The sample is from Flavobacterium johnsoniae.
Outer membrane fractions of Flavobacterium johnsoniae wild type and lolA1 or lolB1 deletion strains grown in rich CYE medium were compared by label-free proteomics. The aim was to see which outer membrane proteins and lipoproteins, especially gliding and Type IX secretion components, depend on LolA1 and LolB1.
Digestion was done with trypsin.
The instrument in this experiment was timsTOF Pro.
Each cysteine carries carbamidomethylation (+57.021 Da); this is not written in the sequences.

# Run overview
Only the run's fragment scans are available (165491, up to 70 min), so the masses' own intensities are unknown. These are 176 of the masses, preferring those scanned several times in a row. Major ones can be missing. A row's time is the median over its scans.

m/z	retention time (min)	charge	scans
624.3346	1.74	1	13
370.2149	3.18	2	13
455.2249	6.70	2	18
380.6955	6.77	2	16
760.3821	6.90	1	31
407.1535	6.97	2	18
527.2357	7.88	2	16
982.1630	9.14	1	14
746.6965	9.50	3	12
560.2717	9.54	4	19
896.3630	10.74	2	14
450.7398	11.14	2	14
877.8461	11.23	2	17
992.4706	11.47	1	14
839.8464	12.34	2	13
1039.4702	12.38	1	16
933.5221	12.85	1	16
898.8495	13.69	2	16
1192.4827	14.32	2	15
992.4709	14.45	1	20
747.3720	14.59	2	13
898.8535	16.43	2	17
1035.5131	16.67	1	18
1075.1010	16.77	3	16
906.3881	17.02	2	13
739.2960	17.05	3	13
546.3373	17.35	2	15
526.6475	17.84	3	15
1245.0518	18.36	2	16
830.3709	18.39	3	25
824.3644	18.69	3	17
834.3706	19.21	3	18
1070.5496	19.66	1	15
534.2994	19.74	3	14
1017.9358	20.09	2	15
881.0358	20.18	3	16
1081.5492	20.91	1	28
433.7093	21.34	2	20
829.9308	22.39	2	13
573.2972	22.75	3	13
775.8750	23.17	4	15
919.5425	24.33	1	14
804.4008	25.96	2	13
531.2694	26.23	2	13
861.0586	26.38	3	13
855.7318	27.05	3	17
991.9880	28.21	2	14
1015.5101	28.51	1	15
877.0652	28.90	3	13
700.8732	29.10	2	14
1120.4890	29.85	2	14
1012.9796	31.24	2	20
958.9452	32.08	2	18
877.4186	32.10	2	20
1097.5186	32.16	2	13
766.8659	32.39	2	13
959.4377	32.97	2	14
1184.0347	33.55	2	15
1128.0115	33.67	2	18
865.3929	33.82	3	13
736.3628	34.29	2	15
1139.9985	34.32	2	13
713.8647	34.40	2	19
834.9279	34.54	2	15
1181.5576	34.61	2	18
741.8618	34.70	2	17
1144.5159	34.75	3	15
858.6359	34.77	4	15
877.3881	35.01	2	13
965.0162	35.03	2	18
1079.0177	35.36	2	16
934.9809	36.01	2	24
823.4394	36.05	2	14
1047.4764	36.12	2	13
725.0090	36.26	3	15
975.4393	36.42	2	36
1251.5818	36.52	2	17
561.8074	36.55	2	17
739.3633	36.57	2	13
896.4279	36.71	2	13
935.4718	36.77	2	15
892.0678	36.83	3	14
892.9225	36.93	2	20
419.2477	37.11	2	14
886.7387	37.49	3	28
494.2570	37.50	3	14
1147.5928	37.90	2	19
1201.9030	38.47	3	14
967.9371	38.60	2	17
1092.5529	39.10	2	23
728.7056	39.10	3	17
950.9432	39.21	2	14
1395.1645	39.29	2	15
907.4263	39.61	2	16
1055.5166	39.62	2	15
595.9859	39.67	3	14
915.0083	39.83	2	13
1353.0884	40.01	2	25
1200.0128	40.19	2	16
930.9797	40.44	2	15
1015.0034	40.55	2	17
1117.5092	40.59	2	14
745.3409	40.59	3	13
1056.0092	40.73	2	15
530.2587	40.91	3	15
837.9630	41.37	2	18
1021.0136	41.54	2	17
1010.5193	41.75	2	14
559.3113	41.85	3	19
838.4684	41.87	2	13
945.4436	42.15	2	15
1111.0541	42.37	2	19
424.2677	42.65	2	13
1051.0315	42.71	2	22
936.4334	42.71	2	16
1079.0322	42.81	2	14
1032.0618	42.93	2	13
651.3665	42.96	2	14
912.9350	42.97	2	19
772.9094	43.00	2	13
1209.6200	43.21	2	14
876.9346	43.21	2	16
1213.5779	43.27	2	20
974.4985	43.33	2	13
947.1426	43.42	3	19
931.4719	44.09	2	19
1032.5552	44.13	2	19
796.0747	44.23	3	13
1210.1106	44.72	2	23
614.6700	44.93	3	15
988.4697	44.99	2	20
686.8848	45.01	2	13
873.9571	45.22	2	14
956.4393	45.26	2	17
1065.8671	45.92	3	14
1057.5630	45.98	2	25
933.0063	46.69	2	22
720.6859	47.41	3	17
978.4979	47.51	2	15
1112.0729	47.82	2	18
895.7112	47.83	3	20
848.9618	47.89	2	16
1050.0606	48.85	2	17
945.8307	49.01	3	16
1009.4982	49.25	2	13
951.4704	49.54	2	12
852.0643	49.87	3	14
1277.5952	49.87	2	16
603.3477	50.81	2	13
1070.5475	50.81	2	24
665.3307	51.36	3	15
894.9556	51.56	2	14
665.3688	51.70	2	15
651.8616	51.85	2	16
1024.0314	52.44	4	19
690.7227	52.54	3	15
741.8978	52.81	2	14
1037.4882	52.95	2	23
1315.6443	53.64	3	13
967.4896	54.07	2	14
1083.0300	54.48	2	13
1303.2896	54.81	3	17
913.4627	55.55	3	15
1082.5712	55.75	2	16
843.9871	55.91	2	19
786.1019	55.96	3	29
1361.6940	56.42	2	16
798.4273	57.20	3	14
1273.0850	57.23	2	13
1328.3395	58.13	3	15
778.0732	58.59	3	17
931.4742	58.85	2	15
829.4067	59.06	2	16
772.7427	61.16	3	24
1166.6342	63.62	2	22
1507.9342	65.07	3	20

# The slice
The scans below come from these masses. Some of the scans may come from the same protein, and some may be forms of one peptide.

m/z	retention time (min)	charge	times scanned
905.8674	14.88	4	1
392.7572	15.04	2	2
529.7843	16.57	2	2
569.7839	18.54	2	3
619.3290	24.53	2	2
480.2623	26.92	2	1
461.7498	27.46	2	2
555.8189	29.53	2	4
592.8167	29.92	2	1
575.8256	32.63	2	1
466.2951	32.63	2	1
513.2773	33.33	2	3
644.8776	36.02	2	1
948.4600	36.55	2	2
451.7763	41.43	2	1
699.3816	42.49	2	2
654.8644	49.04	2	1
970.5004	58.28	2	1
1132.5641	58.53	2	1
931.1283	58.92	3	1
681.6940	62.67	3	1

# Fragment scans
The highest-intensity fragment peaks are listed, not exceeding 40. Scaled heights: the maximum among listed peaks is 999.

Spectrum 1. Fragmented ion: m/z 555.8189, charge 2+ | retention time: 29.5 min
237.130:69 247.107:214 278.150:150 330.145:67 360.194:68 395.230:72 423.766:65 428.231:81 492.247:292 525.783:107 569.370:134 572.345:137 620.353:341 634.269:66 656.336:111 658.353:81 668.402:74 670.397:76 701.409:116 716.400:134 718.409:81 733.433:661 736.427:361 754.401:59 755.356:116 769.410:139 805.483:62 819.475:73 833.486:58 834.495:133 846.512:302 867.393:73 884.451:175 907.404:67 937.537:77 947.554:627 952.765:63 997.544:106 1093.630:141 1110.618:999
Ion assignments: 278.15 y2 +MK; 492.25 y4 +DV; 620.35 y5 +K; 733.43 y6 +I; 846.51 y7 +L; 423.77 y7++; 947.55 y8 +T; 833.49 b7; 247.11 b2-H2O; 360.19 b3-H2O; 716.40 b6-H2O; 805.48 a7
Interpretation: YTLIKDVMK - 0.99

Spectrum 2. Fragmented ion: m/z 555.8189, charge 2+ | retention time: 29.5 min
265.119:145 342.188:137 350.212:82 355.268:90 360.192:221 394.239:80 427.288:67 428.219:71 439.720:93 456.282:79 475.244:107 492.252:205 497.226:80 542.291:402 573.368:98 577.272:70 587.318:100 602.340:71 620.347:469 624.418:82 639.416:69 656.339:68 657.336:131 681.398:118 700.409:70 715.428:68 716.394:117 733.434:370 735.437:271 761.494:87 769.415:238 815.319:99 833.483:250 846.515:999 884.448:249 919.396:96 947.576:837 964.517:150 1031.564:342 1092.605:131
The same precursor as scan 1 and at about the same time. Shared peaks include that scan's b7, y4, y5, y6 and y7.
Ion assignments: 492.25 y4; 620.35 y5 +K; 733.43 y6 +I; 846.52 y7 +L; 947.58 y8 +T; 265.12 b2 +YT; 833.48 b7; 964.52 b8 +M; 602.34 y5-H2O; 715.43 y6-H2O; 360.19 b3-H2O; 716.39 b6-H2O; 350.21 a3; 456.28 internal IKDV
Interpretation: YTLIKDVMK - 0.99

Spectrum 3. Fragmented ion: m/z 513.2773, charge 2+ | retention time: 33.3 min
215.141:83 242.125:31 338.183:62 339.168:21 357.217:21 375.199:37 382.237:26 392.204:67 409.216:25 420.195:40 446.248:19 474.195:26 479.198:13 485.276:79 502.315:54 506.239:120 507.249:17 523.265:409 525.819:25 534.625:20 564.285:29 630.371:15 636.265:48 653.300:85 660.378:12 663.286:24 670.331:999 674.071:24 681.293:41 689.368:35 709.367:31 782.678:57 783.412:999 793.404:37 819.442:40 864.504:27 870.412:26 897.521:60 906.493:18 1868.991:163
Ion assignments: 338.18 y2 +YR; 409.22 y3 +A; 523.27 y4 +N; 670.33 y5 +F; 783.41 y6 +I; 392.20 y6++; 506.24 y4-NH3; 653.30 y5-NH3; 485.28 b4-H2O; 215.14 a2; 375.20 internal IFN
Interpretation: EIIFNAYR - 0.99

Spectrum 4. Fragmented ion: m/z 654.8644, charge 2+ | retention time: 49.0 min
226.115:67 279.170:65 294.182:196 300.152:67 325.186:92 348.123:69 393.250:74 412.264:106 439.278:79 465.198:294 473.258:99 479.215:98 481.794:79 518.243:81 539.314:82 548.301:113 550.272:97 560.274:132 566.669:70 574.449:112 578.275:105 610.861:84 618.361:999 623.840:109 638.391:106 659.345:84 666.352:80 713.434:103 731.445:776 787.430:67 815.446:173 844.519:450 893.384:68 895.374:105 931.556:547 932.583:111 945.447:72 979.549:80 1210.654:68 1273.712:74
Ion assignments: 294.18 y2 +FK; 393.25 y3 +V; 618.36 y5 +PQ; 731.45 y6 +L; 844.52 y7 +L; 931.56 y8 +S; 465.20 b4; 578.28 b5 +L; 560.27 b5-H2O; 325.19 internal PQV; 479.22 internal DYSL
Interpretation: VDYSLLPQVFK - 0.99

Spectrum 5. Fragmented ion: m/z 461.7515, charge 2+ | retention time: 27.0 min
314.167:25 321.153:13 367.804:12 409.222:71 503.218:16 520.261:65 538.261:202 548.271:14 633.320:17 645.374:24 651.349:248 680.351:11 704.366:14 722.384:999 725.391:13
Ion assignments: 409.22 y3 +AYR; 538.26 y4 +E; 651.35 y5 +L; 722.38 y6 +A; 321.15 y2-NH3; 520.26 y4-H2O; 704.37 y6-H2O
Interpretation: SIALEAYR - 0.99

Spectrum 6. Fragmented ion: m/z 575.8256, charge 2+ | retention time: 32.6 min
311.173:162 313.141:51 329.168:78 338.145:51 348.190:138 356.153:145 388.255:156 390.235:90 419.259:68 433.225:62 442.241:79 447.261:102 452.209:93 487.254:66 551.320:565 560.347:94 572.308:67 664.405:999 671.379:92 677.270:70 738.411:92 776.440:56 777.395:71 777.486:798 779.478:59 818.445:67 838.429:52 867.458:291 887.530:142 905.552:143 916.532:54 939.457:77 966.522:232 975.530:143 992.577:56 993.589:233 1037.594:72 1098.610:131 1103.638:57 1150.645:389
Ion assignments: 388.26 y4; 551.32 y5 +Y; 664.41 y6 +L; 777.49 y7 +I; 905.55 y8 +Q; 992.58 y9 +S; 487.25 b5; 356.15 b4-H2O; 1150.65 precursor; 348.19 internal LYA; 447.26 internal LYAV
Interpretation: GTSQILYAVAK - 0.99

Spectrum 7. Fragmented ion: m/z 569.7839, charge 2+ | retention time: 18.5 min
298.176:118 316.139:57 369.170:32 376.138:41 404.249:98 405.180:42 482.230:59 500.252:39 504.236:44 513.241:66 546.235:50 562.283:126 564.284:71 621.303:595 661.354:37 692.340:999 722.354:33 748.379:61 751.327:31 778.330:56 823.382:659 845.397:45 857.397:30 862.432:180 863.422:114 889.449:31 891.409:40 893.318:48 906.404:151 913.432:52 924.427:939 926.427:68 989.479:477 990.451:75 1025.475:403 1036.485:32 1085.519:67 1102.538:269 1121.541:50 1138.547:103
Ion assignments: 404.25 y4; 564.28 y5 +C; 621.30 y6 +G; 692.34 y7 +A; 823.38 y8 +M; 924.43 y9 +T; 1025.48 y10 +T; 513.24 y10++; 504.24 y10-H2O++; 298.18 b3-H2O; 500.25 b5-H2O; 405.18 internal TTMA
Interpretation: ITTMAGCSAVK - 0.99

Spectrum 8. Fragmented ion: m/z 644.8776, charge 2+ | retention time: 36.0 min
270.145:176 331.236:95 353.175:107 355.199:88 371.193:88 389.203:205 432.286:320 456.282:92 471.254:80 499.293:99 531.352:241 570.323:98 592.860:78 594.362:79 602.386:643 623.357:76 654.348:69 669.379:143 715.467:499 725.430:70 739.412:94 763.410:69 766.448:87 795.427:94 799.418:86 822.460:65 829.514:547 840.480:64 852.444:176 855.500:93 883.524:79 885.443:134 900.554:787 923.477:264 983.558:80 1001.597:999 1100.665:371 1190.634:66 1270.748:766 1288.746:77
Ion assignments: 331.24 y3 +LAK; 432.29 y4 +T; 531.35 y5 +V; 602.39 y6 +A; 715.47 y7 +L; 829.51 y8 +N; 900.55 y9 +A; 1001.60 y10 +T; 1100.67 y11 +V; 389.20 b4; 883.52 y9-NH3; 270.15 b3-H2O; 371.19 b4-H2O; 1288.75 precursor
Interpretation: STVTANLAVTLAK - 0.50; STVTANIAVTLAK - 0.50

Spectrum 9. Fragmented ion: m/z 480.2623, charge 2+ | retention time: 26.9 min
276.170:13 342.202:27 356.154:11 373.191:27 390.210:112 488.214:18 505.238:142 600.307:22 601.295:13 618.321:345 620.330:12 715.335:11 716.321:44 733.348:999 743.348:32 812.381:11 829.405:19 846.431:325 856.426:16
Ion assignments: 618.32 y5; 733.35 y6 +D; 846.43 y7 +L; 342.20 b3 +ILD; 600.31 y5-H2O; 601.30 y5-NH3; 715.34 y6-H2O; 716.32 y6-NH3; 829.41 y7-NH3
Interpretation: ILDSDQLR - 0.90

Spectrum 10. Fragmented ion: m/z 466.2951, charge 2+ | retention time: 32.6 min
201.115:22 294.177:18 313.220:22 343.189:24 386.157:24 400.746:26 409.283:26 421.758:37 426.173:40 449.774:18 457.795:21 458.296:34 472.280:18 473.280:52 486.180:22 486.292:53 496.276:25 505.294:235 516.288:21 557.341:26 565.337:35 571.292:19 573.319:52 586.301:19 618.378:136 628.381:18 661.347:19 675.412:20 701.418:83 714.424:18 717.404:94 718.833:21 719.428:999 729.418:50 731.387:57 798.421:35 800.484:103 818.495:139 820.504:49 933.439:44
Ion assignments: 505.29 y5; 618.38 y6 +L; 719.43 y7 +T; 818.50 y8 +V; 701.42 y7-H2O; 800.48 y8-H2O; 400.75 y8-H2O++; 409.28 b4-H2O
Interpretation: LVTLTGLSK - 0.99

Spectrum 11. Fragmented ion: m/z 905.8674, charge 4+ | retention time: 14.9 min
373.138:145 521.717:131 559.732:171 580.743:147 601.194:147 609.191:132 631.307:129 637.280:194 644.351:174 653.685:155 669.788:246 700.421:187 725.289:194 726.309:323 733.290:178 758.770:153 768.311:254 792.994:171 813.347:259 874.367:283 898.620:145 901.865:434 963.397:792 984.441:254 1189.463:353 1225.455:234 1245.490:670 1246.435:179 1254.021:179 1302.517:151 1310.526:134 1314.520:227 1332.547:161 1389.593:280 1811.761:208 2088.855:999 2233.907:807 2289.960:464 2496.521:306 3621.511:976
Ion assignments: no assignments
Interpretation: no peptide assigned

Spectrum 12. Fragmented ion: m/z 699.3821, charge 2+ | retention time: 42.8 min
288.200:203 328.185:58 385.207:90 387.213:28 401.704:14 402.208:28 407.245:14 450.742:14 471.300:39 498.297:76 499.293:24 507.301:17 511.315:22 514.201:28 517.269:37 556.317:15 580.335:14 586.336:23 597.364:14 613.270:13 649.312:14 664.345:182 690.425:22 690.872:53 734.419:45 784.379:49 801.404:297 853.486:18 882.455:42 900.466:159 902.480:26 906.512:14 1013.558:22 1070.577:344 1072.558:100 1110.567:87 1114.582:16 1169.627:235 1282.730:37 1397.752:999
Ion assignments: 288.20 y2 +IR; 517.27 y4 +ND; 664.35 y5 +F; 801.40 y6 +H; 900.47 y7 +V; 450.74 y7++; 1013.56 y8 +I; 1070.58 y9 +G; 1169.63 y10 +V; 1282.73 y11 +L; 328.19 b3 +DLV; 385.21 b4 +G; 498.30 b5 +I; 597.36 b6 +V; 734.42 b7 +H; 1110.57 b10 +FND; 784.38 y6-NH3; 882.46 y7-H2O; 690.87 precursor-NH3++; 1397.75 precursor
Interpretation: DLVGIVHFNDIR - 0.99

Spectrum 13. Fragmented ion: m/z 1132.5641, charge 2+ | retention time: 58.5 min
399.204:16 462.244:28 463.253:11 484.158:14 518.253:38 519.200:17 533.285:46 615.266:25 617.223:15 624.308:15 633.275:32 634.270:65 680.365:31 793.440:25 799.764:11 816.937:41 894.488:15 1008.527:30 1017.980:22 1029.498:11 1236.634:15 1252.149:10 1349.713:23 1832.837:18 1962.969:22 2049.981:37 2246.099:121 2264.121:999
Ion assignments: 462.24 y3 +TWR; 533.29 y4 +A; 680.37 y5 +F; 793.44 y6 +L; 894.49 y7 +T; 1008.53 y8 +N; 1236.63 y10 +LD; 1349.71 y11 +L; 1962.97 y17; 2049.98 y18 +S; 518.25 b5; 633.28 b6 +D; 615.27 b6-H2O; 2264.12 precursor
Interpretation: TLSESDPGQLLDNTLFATWR - 0.99

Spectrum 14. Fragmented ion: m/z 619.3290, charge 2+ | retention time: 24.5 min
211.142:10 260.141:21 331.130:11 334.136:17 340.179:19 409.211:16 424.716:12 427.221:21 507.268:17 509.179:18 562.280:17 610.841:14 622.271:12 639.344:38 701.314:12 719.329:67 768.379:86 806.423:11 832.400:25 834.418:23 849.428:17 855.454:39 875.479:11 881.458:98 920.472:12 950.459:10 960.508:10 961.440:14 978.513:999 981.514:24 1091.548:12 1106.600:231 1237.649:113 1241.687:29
Ion assignments: 639.34 y5; 768.38 y6 +E; 881.46 y7 +I; 978.51 y8 +P; 1106.60 y9 +K; 260.14 b2 +MK; 849.43 b7; 1091.55 b9 +EI; 960.51 y8-H2O; 832.40 b7-NH3; 961.44 b8-NH3; 1237.65 precursor; 211.14 internal PI; 427.22 internal PIES; 719.33 internal PIESYE
Interpretation: MKPIESYEIK - 0.99

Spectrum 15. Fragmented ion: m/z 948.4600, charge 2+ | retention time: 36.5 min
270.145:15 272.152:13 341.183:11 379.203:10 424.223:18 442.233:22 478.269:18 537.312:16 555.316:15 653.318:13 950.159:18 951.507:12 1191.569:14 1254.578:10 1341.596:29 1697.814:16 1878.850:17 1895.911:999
Ion assignments: 379.20 y3 +MTK; 478.27 y4 +V; 1254.58 y11; 1341.60 y12 +S; 1697.81 y16; 270.15 b3 +TPA; 341.18 b4 +A; 442.23 b5 +T; 555.32 b6 +I; 424.22 b5-H2O; 537.31 b6-H2O; 1895.91 precursor
Interpretation: TPAATISSNDSMEIVMTK - 0.90

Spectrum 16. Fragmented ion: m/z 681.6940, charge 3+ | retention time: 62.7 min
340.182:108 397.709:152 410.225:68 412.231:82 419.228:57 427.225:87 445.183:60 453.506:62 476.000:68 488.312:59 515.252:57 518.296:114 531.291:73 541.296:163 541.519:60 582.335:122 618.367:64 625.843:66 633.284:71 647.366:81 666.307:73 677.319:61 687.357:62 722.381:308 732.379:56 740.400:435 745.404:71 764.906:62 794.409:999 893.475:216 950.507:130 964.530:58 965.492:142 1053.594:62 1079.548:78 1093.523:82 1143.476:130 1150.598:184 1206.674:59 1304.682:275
Ion assignments: 518.30 y4; 794.41 y6 +FE; 397.71 y6++; 893.48 y7 +V; 964.53 y8 +A; 582.34 b6; 740.40 b8 +AS; 1150.60 b12; 687.36 y12-NH3++; 722.38 b8-H2O
Interpretation: PAALQTASPIEAVFEEITR - 0.90

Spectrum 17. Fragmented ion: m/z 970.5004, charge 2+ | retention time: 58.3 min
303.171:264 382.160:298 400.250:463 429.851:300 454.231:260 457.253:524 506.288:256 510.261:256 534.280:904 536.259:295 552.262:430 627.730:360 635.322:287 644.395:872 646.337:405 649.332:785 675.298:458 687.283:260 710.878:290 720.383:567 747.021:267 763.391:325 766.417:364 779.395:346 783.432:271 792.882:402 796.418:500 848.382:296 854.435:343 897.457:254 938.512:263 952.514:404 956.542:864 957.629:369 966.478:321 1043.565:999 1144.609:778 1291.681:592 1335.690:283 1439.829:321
Ion assignments: 644.40 y5; 956.54 y8 +PSQ; 1043.57 y9 +S; 1144.61 y10 +T; 1291.68 y11 +F; 646.34 y11++; 649.33 b6; 796.42 b7 +F; 897.46 b8 +T; 457.25 y3-NH3; 938.51 y8-H2O; 710.88 y12-H2O++; 966.48 b9-H2O
Interpretation: MLSIGFFTSPSQAVIWR - 0.90

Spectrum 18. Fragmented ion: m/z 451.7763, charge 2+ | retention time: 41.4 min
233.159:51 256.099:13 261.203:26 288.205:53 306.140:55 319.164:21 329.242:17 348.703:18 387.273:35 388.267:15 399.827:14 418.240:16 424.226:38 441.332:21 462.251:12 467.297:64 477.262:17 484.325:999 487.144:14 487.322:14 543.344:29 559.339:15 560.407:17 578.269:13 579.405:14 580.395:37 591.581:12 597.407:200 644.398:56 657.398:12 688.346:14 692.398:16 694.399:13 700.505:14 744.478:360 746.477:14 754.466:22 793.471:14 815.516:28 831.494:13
Ion assignments: 288.21 y2 +LR; 387.27 y3 +V; 484.33 y4 +P; 597.41 y5 +L; 744.48 y6 +F; 815.52 y7 +A; 306.14 b3 +SAF; 467.30 y4-NH3
Interpretation: SAFLPVLR - 0.99

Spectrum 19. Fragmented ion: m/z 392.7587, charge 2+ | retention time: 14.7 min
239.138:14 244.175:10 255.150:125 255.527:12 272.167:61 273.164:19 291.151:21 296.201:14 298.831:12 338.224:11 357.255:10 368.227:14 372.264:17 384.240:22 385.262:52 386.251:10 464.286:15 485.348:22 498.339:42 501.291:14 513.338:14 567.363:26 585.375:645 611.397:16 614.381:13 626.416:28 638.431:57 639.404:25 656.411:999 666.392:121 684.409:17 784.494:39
Ion assignments: 272.17 y2 +PR; 385.26 y3 +I; 498.34 y4 +I; 585.38 y5 +S; 656.41 y6 +A; 513.34 b5; 255.15 y2-NH3; 368.23 y3-NH3; 567.36 y5-H2O; 485.35 a5; 384.24 precursor-NH3++
Interpretation: KASIIPR - 0.99

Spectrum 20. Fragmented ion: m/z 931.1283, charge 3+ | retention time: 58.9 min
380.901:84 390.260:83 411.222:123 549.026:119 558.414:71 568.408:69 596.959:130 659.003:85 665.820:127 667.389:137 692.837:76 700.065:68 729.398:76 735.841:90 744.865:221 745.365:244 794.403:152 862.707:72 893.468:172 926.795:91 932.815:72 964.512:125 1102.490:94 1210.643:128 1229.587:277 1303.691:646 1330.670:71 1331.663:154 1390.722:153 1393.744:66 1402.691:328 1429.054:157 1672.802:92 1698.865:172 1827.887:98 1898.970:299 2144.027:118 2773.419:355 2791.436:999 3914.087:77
Relative to scan 16, this peptide measures about 748.30 Da heavier. The peaks in common include that scan's y6, y7 and y8.
Ion assignments: 794.40 y6; 893.47 y7 +V; 964.51 y8 +A; 1303.69 y11 +PIE; 1390.72 y12 +S; 1331.66 y25++; 1229.59 b12; 665.82 b13++ +T; 744.87 b15++ +AS; 1698.87 b17 +PI; 1827.89 b18 +E; 692.84 b14-NH3++; 735.84 b15-H2O++; 411.22 internal PIEA; 745.37 b15++ 13C
Interpretation: EAGDYGRPAALQTASPIEAVFEEITR - 0.90

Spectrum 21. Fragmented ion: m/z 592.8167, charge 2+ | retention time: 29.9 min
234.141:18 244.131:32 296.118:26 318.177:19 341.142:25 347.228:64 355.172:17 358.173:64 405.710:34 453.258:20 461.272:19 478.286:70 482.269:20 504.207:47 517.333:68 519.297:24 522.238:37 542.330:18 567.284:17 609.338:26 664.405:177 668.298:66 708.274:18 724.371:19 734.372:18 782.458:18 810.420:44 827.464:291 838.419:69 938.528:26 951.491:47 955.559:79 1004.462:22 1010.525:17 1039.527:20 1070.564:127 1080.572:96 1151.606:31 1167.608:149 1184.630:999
Ion assignments: 234.14 y2 +SK; 347.23 y3 +I; 517.33 y5 +GI; 664.41 y6 +F; 827.46 y7 +Y; 955.56 y8 +K; 478.29 y8++; 358.17 b3 +NDK; 668.30 b5 +YF; 838.42 b7 +GI; 951.49 b8 +I; 938.53 y8-NH3; 341.14 b3-NH3; 504.21 b4-NH3; 1184.63 precursor
Interpretation: NDKYFGIISK - 0.99

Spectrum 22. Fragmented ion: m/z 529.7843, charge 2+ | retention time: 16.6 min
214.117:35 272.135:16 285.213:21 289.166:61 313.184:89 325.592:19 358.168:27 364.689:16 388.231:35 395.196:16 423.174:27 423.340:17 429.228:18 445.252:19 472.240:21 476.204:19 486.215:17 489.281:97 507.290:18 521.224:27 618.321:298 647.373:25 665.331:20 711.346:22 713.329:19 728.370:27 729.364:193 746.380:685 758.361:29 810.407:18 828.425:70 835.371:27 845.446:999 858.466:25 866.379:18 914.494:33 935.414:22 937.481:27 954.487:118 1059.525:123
Ion assignments: 289.17 y2 +NR; 388.23 y3 +V; 489.28 y4 +T; 618.32 y5 +E; 746.38 y6 +Q; 845.45 y7 +V; 214.12 b2 +NV; 313.18 b3 +V; 272.14 y2-NH3; 728.37 y6-H2O; 729.36 y6-NH3; 364.69 y6-H2O++; 828.43 y7-NH3
Interpretation: NVVQETVNR - 0.99

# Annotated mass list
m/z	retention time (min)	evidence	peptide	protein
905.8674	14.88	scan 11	not assigned	-
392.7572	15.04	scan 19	KASIIPR	Chloride channel protein, CIC family (A0A1M5UKB4)
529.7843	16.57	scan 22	NVVQETVNR	Iron-sulfur cluster carrier protein (A0A1M5GYD4)
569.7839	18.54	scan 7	ITTMAGCSAVK	Iron-sulfur cluster carrier protein (A0A1M5GYD4)
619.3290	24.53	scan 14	MKPIESYEIK	Iron-sulfur cluster carrier protein (A0A1M5GYD4)
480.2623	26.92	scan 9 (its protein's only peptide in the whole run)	ILDSDQLR	Uncharacterized protein (A0A1M5VTV8) (rests on one peptide)
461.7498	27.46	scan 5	SIALEAYR	Chloride channel protein, CIC family (A0A1M5UKB4)
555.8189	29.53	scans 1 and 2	YTLIKDVMK	Chloride channel protein, CIC family (A0A1M5UKB4)
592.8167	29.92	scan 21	NDKYFGIISK	Chloride channel protein, CIC family (A0A1M5UKB4)
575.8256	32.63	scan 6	GTSQILYAVAK	Chloride channel protein, CIC family (A0A1M5UKB4)
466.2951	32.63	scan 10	LVTLTGLSK	Chloride channel protein, CIC family (A0A1M5UKB4)
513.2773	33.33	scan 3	EIIFNAYR	Chloride channel protein, CIC family (A0A1M5UKB4)
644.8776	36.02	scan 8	STVTANLAVTLAK (I or L uncertain)	Iron-sulfur cluster carrier protein (A0A1M5GYD4)
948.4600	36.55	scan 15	TPAATISSNDSMEIVMTK	Chloride channel protein, CIC family (A0A1M5UKB4)
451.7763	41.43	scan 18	SAFLPVLR	Chloride channel protein, CIC family (A0A1M5UKB4)
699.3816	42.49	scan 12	DLVGIVHFNDIR	Chloride channel protein, CIC family (A0A1M5UKB4)
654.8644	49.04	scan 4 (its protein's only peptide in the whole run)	VDYSLLPQVFK	Arsenical-resistance protein (A5FFK0) (rests on one peptide)
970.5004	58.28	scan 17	MLSIGFFTSPSQAVIWR	Iron-sulfur cluster carrier protein (A0A1M5GYD4)
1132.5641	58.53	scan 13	TLSESDPGQLLDNTLFATWR	Chloride channel protein, CIC family (A0A1M5UKB4)
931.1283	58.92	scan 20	EAGDYGRPAALQTASPIEAVFEEITR	Iron-sulfur cluster carrier protein (A0A1M5GYD4)
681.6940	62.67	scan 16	PAALQTASPIEAVFEEITR	Iron-sulfur cluster carrier protein (A0A1M5GYD4)

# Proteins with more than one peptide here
- Scans 1, 2, 3, 5, 6, 10, 12, 13, 15, 18, 19 and 21: 11 peptides of Chloride channel protein, CIC family (SAMN05444388_11427, A0A1M5UKB4). These scans cover residues 94-111, 301-320, 371-379, 506-525, 528-554 and 560-585 of its 594 residues.
- Scans 7, 8, 14, 16, 17, 20 and 22: 7 peptides of Iron-sulfur cluster carrier protein (SAMN05444388_101619, A0A1M5GYD4). These scans cover residues 113-125, 164-190, 318-352 and 364-374 of its 376 residues.